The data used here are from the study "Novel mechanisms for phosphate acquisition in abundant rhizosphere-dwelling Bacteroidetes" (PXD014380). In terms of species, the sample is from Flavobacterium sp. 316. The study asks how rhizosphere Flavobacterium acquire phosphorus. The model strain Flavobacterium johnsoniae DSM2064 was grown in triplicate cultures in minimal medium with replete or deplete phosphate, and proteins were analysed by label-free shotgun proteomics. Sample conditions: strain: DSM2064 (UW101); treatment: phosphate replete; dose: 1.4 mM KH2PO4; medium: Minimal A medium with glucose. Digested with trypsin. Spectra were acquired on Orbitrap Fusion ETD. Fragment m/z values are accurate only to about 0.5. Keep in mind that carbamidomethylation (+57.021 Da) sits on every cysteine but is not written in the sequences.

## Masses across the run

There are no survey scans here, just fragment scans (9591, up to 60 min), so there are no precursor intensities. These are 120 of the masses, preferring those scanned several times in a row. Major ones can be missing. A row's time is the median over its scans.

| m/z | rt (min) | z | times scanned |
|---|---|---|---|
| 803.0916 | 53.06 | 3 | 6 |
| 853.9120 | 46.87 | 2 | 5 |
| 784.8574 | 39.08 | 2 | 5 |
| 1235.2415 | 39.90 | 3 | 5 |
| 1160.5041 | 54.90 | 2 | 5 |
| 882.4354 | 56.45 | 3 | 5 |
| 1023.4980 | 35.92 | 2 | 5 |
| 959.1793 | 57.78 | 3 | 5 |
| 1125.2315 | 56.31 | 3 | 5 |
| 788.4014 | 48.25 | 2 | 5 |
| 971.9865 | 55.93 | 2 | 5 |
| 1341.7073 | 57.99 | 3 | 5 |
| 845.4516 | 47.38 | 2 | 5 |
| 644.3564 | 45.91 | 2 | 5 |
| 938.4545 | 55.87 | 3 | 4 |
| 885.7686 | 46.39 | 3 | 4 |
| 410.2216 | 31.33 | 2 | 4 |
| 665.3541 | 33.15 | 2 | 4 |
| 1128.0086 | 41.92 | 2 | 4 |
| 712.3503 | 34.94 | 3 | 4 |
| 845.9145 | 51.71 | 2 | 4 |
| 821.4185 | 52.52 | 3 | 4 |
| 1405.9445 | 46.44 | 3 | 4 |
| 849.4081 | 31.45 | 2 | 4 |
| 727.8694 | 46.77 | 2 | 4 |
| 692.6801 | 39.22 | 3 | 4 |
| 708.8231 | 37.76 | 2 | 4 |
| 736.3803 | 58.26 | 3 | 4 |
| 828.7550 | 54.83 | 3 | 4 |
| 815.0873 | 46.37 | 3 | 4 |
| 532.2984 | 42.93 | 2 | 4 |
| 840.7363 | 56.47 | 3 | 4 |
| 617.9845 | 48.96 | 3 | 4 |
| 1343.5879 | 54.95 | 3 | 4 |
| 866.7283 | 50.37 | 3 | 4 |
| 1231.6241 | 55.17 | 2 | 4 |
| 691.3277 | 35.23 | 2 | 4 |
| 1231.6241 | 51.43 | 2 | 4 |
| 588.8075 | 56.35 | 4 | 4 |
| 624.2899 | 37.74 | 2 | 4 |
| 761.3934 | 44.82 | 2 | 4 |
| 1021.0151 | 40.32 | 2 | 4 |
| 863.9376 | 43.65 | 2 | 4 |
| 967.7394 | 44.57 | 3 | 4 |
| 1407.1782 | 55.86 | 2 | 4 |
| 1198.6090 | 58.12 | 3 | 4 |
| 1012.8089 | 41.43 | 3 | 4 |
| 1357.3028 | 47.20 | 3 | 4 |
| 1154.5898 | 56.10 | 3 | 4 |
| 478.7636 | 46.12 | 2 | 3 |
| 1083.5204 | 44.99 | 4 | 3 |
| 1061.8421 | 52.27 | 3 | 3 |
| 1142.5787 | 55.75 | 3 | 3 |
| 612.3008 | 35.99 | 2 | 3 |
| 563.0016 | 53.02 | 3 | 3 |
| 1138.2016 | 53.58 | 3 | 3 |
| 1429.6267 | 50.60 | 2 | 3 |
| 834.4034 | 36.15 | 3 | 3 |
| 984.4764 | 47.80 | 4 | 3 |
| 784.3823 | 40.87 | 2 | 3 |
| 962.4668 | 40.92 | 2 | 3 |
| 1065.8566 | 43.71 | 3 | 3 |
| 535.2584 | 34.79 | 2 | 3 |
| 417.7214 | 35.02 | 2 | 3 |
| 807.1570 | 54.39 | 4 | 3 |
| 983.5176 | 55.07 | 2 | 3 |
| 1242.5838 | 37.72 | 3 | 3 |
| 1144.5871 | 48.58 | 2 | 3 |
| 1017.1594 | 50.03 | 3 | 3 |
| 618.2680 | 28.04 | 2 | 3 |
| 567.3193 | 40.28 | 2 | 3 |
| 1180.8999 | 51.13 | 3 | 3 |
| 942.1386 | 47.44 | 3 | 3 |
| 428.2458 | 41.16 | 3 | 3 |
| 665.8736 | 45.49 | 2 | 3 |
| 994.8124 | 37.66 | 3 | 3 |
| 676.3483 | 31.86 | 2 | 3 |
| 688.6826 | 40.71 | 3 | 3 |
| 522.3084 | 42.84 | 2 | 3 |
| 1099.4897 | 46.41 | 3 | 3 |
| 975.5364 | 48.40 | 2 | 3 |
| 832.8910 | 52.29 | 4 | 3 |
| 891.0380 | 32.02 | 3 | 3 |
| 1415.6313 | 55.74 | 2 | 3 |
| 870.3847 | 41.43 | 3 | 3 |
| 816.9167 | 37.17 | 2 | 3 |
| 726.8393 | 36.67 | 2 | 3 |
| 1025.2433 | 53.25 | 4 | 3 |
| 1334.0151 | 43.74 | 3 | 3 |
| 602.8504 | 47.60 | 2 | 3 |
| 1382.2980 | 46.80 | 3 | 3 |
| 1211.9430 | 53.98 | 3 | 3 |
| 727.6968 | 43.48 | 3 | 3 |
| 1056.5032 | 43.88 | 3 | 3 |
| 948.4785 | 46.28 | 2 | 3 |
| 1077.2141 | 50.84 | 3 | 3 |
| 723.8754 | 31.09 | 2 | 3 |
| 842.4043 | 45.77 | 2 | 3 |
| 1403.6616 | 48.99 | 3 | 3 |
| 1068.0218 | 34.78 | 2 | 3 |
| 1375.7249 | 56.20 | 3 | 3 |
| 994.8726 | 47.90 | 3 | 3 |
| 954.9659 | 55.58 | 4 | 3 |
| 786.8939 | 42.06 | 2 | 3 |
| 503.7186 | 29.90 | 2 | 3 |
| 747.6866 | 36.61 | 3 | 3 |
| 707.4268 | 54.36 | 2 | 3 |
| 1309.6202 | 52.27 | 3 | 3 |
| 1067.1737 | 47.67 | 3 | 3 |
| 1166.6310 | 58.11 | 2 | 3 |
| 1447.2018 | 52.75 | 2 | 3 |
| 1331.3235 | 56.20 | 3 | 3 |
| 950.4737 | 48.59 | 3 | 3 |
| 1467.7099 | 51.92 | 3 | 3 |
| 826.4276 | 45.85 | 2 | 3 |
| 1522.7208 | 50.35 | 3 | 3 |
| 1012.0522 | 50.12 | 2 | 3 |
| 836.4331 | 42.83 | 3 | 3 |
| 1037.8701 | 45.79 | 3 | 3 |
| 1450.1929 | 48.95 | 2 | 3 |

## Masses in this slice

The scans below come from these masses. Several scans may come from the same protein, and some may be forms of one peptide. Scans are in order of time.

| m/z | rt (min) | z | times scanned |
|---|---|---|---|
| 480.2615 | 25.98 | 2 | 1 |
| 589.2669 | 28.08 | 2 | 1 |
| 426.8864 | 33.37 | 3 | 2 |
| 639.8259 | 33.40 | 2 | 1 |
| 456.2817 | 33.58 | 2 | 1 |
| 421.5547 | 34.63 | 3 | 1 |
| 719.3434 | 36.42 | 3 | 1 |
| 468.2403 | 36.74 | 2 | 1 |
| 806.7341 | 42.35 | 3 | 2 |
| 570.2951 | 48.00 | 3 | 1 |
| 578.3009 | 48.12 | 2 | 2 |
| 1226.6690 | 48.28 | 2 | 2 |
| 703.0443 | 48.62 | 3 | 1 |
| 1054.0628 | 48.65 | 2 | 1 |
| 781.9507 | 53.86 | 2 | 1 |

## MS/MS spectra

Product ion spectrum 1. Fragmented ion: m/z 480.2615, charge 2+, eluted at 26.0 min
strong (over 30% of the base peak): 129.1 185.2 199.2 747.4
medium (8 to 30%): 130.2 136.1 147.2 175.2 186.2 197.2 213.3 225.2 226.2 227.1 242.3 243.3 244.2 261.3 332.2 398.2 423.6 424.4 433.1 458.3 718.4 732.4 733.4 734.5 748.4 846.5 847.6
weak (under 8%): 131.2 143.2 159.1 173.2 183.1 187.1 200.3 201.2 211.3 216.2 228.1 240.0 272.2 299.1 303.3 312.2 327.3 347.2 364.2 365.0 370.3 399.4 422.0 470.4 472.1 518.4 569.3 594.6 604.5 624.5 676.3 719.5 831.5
Identified fragments: 147.2 is y1, 261.3 is y2, 332.2 is y3, 676.3 is y6, 747.4 is y7, 846.5 is y8, 213.3 is b2, 129.1 is y1-H2O, 243.3 is y2-H2O, 185.2 is a2, 370.3 is a4, 748.4 is y7 isotope, 847.6 is y8 isotope
Peptide candidates:
1. LVANETANK - 99%

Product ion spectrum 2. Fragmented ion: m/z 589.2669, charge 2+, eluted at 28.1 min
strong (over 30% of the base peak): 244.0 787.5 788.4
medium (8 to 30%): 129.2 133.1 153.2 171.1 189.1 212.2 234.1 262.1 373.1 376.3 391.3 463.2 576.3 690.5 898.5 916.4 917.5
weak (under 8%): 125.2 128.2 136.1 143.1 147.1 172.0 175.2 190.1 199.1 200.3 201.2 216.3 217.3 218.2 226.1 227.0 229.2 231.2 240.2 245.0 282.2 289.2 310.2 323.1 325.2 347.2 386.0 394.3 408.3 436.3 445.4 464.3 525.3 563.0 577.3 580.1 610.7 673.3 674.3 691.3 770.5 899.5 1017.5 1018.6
Identified fragments: 147.1 is y1, 262.1 is y2, 576.3 is y5, 690.5 is y7, 787.5 is y8, 394.3 is y8++, 525.3 is y10++, 244.0 is b2, 391.3 is b3, 916.4 is b9, 129.2 is y1-H2O, 673.3 is y7-NH3, 226.1 is b2-H2O, 227.0 is b2-NH3, 898.5 is b9-H2O, 216.3 is a2, 373.1 is b3-H2O or y4-NH3, 577.3 is y5 isotope, 691.3 is y7 isotope
Peptide candidates:
1. QDFPGGWAGDK - 99%

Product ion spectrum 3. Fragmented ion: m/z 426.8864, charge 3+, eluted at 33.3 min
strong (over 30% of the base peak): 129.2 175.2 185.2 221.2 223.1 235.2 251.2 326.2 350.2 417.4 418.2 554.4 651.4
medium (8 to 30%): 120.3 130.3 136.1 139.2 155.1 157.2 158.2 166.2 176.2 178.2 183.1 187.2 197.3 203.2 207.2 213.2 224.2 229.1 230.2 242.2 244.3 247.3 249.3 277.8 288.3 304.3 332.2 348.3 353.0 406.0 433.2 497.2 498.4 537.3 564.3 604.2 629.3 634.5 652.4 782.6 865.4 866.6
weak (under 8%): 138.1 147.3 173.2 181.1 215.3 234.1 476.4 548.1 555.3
Identified fragments: 175.2 is y1, 304.3 is y2, 417.4 is y3, 554.4 is y4, 277.8 is y4++, 651.4 is y5, 782.6 is y6, 251.2 is b2, 350.2 is b3, 497.2 is b4, 249.3 is b4++, 157.2 is y1-H2O, 158.2 is y1-NH3, 332.2 is b3-H2O, 223.1 is a2, 326.2 is y5++ or b8+++, 555.3 is y4 isotope, 652.4 is y5 isotope
Peptide candidates:
1. HLVM[+15.9949]MPHIER - 95%

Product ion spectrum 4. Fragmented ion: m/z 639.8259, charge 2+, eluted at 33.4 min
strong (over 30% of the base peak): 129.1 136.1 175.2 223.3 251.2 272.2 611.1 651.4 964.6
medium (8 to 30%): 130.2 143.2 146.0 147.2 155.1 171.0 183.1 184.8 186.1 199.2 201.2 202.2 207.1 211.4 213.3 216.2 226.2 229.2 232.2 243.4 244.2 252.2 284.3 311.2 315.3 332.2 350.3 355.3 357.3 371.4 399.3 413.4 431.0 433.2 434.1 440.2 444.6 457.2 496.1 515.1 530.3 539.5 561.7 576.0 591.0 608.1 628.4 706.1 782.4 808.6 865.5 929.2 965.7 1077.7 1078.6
Same neutral mass as scan 3, in a different charge state and at about the same time. The peaks in common include that scan's b2, b3, y1, y5 and y6.
Identified fragments: 175.2 is y1, 651.4 is y5, 782.4 is y6, 251.2 is b2, 350.3 is b3, 628.4 is b5, 399.3 is y3-H2O, 332.2 is b3-H2O, 223.3 is a2
Peptide candidates:
1. HLVM[+15.9949]MPHIER - 90%
2. HLVMM[+15.9949]PHIER - 5%
The site of the modification is ambiguous.

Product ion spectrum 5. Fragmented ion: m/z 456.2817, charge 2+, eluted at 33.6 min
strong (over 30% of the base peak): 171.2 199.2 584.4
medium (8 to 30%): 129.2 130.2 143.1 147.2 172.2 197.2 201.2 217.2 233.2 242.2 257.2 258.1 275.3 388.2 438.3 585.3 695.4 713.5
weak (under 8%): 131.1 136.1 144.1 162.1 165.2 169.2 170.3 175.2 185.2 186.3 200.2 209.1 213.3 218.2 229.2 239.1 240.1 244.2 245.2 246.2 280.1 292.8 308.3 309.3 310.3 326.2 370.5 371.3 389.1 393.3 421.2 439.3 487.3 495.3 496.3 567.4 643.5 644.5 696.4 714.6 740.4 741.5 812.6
Identified fragments: 147.2 is y1, 275.3 is y2, 388.2 is y3, 487.3 is y4, 584.4 is y5, 713.5 is y6, 812.6 is y7, 199.2 is b2, 129.2 is y1-H2O, 257.2 is y2-H2O, 258.1 is y2-NH3, 567.4 is y5-NH3, 695.4 is y6-H2O, 310.3 is b3-H2O, 171.2 is a2, 496.3 is a5, 389.1 is y3 isotope, 585.3 is y5 isotope, 714.6 is y6 isotope
Peptide candidates:
1. VVEPVLQK - 99%

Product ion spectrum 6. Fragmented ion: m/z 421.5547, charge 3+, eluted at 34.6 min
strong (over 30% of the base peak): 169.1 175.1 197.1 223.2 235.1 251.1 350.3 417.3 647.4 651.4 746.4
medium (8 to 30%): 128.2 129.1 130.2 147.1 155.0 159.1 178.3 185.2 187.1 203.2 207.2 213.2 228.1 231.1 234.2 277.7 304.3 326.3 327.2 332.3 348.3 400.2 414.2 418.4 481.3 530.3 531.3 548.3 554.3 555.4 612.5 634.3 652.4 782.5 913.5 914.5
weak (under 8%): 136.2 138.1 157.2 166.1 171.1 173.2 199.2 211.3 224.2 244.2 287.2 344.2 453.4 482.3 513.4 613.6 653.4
Compared with scan 4, this peptide measures about 15.99 Da lighter. The peaks in common include that scan's b2, b3, y1, y5 and y6. Shifted by that mass: scan 4's b5 to 612.5.
Identified fragments: 175.1 is y1, 304.3 is y2, 417.3 is y3, 554.3 is y4, 277.7 is y4++, 651.4 is y5, 326.3 is y5++, 782.5 is y6, 913.5 is y7, 251.1 is b2, 350.3 is b3, 481.3 is b4, 612.5 is b5, 157.2 is y1-H2O, 287.2 is y2-NH3, 634.3 is y5-NH3, 223.2 is a2, 453.4 is a4, 332.3 is b3-H2O or y8-H2O+++, 418.4 is y3 isotope, 482.3 is b4 isotope, 555.4 is y4 isotope, 613.6 is b5 isotope, 652.4 is y5 isotope, 914.5 is y7 isotope
Peptide candidates:
1. HLVMMPHIER - 99%

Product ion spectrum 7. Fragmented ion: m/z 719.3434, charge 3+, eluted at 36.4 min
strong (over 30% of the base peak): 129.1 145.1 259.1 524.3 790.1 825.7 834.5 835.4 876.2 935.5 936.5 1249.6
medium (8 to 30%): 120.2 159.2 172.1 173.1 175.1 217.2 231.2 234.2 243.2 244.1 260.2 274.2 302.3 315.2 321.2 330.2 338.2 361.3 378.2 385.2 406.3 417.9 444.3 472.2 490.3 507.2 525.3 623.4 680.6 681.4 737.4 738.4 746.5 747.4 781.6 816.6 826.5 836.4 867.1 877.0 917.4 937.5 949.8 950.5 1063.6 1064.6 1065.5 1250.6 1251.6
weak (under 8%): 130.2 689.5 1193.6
Identified fragments: 175.1 is y1, 338.2 is y2, 524.3 is y3, 623.4 is y4, 737.4 is y5, 834.5 is y6, 935.5 is y7, 1063.6 is y8, 1249.6 is y10, 689.5 is y11++, 746.5 is y12++, 790.1 is y13++, 825.7 is y14++, 876.2 is y15++, 949.8 is y16++, 145.1 is b2, 259.1 is b3, 406.3 is b4, 507.2 is b5, 321.2 is y2-NH3, 917.4 is y7-H2O, 867.1 is y15-H2O++, 231.2 is a3, 378.2 is a4, 1193.6 is a12, 120.2 is imm. F, 159.2 is imm. W, 525.3 is y3 isotope, 936.5 is y7 isotope, 1064.6 is y8 isotope, 1250.6 is y10 isotope
Peptide candidates:
1. SGNFTASNQGEKTPNVWYR - 99%

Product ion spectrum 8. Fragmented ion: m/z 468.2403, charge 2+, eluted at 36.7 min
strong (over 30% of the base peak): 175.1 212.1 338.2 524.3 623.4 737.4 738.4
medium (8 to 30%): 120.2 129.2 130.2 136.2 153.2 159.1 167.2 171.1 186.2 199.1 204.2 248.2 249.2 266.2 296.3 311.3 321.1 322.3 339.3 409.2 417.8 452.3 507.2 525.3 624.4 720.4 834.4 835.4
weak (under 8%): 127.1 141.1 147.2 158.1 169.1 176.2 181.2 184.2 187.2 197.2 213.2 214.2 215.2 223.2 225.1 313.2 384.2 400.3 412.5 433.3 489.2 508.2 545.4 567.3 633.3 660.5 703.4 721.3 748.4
Compared with scan 7, this peptide measures about 1220.54 Da lighter. The peaks in common include scan 7's y1, y2, y3, y4, y5 and y6.
Identified fragments: 175.1 is y1, 338.2 is y2, 524.3 is y3, 623.4 is y4, 737.4 is y5, 834.4 is y6, 417.8 is y6++, 199.1 is b2, 313.2 is b3, 158.1 is y1-NH3, 321.1 is y2-NH3, 507.2 is y3-NH3, 181.2 is b2-H2O, 296.3 is b3-NH3, 171.1 is a2, 384.2 is a4, 136.2 is imm. Y, 159.1 is imm. W, 508.2 is y3-NH3 isotope, 525.3 is y3 isotope, 624.4 is y4 isotope, 738.4 is y5 isotope, 835.4 is y6 isotope
Peptide candidates:
1. TPNVWYR - 99%

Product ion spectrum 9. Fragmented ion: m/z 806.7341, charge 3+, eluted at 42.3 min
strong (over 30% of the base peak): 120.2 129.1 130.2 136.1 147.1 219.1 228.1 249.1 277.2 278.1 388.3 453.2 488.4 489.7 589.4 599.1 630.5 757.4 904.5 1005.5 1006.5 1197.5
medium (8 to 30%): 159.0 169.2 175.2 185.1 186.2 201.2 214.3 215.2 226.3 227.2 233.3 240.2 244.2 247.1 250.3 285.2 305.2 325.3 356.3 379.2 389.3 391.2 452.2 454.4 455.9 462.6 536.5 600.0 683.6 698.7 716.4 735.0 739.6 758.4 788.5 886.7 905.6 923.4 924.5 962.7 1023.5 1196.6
Identified fragments: 147.1 is y1, 305.2 is y3, 452.2 is y4, 589.4 is y5, 757.4 is y7, 379.2 is y7++, 904.5 is y8, 1005.5 is y9, 277.2 is b2, 391.2 is b3, 1023.5 is b8, 129.1 is y1-H2O, 249.1 is a2, 698.7 is y12++ or b11-H2O++, 120.2 is imm. F, 136.1 is imm. Y, 758.4 is y7 isotope
Peptide candidates:
1. FENYKNQVLNYTFPAHFTGK - 99%

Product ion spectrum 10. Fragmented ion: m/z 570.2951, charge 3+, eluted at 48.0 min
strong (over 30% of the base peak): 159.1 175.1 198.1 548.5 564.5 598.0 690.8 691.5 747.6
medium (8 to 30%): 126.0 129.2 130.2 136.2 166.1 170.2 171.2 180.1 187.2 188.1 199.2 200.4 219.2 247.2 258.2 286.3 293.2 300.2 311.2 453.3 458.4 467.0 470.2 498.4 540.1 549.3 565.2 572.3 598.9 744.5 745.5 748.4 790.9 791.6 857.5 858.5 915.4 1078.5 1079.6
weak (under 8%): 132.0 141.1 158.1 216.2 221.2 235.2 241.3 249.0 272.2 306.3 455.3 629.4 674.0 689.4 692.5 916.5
Identified fragments: 175.1 is y1, 458.4 is y3, 572.3 is y4, 467.0 is y7++, 548.5 is y8++, 598.0 is y9++, 690.8 is y10++, 747.6 is y11++, 790.9 is y12++, 216.2 is b2, 158.1 is y1-NH3, 198.1 is b2-H2O, 311.2 is b3-H2O, 188.1 is a2, 564.5 is precursor-H2O+++, 136.2 is imm. Y, 159.1 is imm. W
Peptide candidates:
1. QSIWVYGFRNPWR - 99%

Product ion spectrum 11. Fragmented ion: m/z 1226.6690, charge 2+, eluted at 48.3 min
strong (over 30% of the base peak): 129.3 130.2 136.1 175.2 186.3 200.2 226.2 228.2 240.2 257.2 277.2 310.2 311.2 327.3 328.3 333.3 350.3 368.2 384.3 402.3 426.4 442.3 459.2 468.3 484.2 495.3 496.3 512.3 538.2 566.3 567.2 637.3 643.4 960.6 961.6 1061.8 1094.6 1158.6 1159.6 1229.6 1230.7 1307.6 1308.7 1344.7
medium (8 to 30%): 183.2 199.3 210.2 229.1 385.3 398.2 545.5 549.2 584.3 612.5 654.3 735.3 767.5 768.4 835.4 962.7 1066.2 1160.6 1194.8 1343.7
Identified fragments: none made
Peptide candidates: no peptide assigned

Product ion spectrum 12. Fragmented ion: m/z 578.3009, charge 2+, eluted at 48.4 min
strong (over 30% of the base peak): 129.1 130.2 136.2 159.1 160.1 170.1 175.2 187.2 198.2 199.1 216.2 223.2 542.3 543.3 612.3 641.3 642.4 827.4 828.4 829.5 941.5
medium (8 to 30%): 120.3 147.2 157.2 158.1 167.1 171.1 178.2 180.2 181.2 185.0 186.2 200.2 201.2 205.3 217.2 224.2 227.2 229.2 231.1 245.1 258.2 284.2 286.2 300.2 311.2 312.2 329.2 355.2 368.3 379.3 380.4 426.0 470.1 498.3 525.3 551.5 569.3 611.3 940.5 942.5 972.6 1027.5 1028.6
Identified fragments: 175.2 is y1, 379.3 is y3, 542.3 is y4, 641.3 is y5, 827.4 is y6, 940.5 is y7, 1027.5 is y8, 216.2 is b2, 329.2 is b3, 157.2 is y1-H2O, 525.3 is y4-NH3, 198.2 is b2-H2O, 199.1 is b2-NH3, 311.2 is b3-H2O, 498.3 is b4-NH3, 569.3 is precursor-H2O++, 136.2 is imm. Y, 159.1 is imm. W
Peptide candidates:
1. QSIWVYGFR - 99%

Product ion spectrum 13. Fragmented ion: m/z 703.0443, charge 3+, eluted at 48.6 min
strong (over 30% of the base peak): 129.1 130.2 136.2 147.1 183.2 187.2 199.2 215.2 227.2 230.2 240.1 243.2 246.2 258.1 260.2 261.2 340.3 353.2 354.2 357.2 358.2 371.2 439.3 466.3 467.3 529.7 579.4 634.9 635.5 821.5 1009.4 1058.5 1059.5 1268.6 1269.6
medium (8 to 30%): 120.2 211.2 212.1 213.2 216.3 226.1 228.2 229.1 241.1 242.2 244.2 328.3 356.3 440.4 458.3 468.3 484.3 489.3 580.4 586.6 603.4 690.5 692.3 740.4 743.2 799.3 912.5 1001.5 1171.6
Identified fragments: 147.1 is y1, 260.2 is y2, 489.3 is y5, 603.4 is y6, 740.4 is y7, 1001.5 is y10, 1058.5 is y11, 529.7 is y11++, 1171.6 is y12, 586.6 is y12++, 1268.6 is y13, 634.9 is y13++, 258.1 is b2, 371.2 is b3, 484.3 is b4, 129.1 is y1-H2O, 242.2 is y2-H2O, 690.5 is y14-H2O++, 240.1 is b2-H2O, 353.2 is b3-H2O, 692.3 is b6-H2O, 230.2 is a2, 120.2 is imm. F, 1059.5 is y11 isotope, 1269.6 is y13 isotope
Peptide candidates:
1. QEILLLEPIGGGFHNGGDLK - 99%

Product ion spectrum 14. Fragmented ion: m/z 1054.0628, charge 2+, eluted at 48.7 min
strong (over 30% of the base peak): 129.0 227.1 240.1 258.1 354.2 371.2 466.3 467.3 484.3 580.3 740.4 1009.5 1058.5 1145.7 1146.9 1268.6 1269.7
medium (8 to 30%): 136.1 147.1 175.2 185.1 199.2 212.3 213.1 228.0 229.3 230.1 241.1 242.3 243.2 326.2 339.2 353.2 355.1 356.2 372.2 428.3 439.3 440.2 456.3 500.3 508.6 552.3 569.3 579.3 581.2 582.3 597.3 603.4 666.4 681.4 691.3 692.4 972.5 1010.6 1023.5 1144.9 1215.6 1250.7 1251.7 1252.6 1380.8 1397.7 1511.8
Same neutral mass as scan 13, in a different charge state and at about the same time. Recurring here: scan 13's b2, b3, b4, y1, y6, y7, y11 and y13.
Identified fragments: 147.1 is y1, 603.4 is y6, 740.4 is y7, 1058.5 is y11, 1268.6 is y13, 1397.7 is y14, 258.1 is b2, 371.2 is b3, 484.3 is b4, 597.3 is b5, 129.0 is y1-H2O, 243.2 is y2-NH3, 1250.7 is y13-H2O, 1380.8 is y14-NH3, 240.1 is b2-H2O, 353.2 is b3-H2O, 354.2 is b3-NH3, 466.3 is b4-H2O, 467.3 is b4-NH3, 579.3 is b5-H2O, 580.3 is b5-NH3, 692.4 is b6-H2O, 1145.7 is b11-H2O, 230.1 is a2, 456.3 is a4, 569.3 is a5, 372.2 is b3 isotope, 581.2 is b5-NH3 isotope, 1146.9 is b11-H2O isotope, 1251.7 is y13-H2O isotope, 1269.7 is y13 isotope
Peptide candidates:
1. QEILLLEPIGGGFHNGGDLK - 99%

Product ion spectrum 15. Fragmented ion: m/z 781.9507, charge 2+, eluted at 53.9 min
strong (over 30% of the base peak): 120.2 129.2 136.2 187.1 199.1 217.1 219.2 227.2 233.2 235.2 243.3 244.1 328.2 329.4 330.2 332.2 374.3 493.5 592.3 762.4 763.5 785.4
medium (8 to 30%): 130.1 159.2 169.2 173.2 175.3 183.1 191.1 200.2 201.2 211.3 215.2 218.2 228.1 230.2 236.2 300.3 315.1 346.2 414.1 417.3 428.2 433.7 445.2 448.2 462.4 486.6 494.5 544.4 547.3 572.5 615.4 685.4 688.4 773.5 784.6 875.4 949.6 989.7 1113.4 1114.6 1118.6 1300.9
Identified fragments: 592.3 is y5, 762.4 is y7, 875.4 is y8, 989.7 is y9, 1118.6 is y10, 227.2 is b2, 374.3 is b3, 445.2 is b4, 129.2 is y1-H2O, 328.2 is y3-H2O, 199.1 is a2, 417.3 is a4, 346.2 is y3 or a3, 688.4 is b6 or y6-NH3, 120.2 is imm. F, 763.5 is y7 isotope
Peptide candidates:
1. ILFAENIGIVFQAK - 99%

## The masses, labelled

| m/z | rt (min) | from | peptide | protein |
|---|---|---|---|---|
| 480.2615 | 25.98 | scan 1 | LVANETANK | Soluble aldose sugar dehydrogenase YliI (A0AAC9GK20) |
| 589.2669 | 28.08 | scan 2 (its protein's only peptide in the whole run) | QDFPGGWAGDK | Glycosidase (A0ABY0L7K2) (rests on one peptide) |
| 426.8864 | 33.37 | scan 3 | HLVM[+15.9949]MPHIER | purL |
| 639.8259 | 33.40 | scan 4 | HLVM[+15.9949]MPHIER (site uncertain) | purL |
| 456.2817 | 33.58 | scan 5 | VVEPVLQK | purL |
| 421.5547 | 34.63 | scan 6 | HLVMMPHIER | purL |
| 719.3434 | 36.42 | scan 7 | SGNFTASNQGEKTPNVWYR | Soluble aldose sugar dehydrogenase YliI (A0AAC9GK20) |
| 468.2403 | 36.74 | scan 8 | TPNVWYR | Soluble aldose sugar dehydrogenase YliI (A0AAC9GK20) |
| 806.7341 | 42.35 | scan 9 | FENYKNQVLNYTFPAHFTGK | purL |
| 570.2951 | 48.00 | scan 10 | QSIWVYGFRNPWR | Soluble aldose sugar dehydrogenase YliI (A0AAC9GK20) |
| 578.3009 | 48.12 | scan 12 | QSIWVYGFR | Soluble aldose sugar dehydrogenase YliI (A0AAC9GK20) |
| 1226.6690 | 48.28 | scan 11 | no label | - |
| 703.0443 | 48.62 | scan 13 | QEILLLEPIGGGFHNGGDLK | a variant or close relative of Soluble aldose sugar dehydrogenase YliI (A0AAC9GK20) |
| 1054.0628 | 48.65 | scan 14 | QEILLLEPIGGGFHNGGDLK | a variant or close relative of Soluble aldose sugar dehydrogenase YliI (A0AAC9GK20) |
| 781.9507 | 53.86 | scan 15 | ILFAENIGIVFQAK | purL |

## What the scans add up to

- Scans 1, 7, 8, 10, 12, 13 and 14: 6 peptides of Soluble aldose sugar dehydrogenase YliI (yliI_2, A0AAC9GK20, Flavobacterium anhuiense) or of its close relatives.
- Scans 3, 4, 5, 6, 9 and 15: 4 peptides of Phosphoribosylformylglycinamidine synthase (purL, A0A444W5F8, Flavobacterium anhuiense). These scans cover residues 756-763, 863-876, 941-960 and 1173-1182 of its 1217 residues.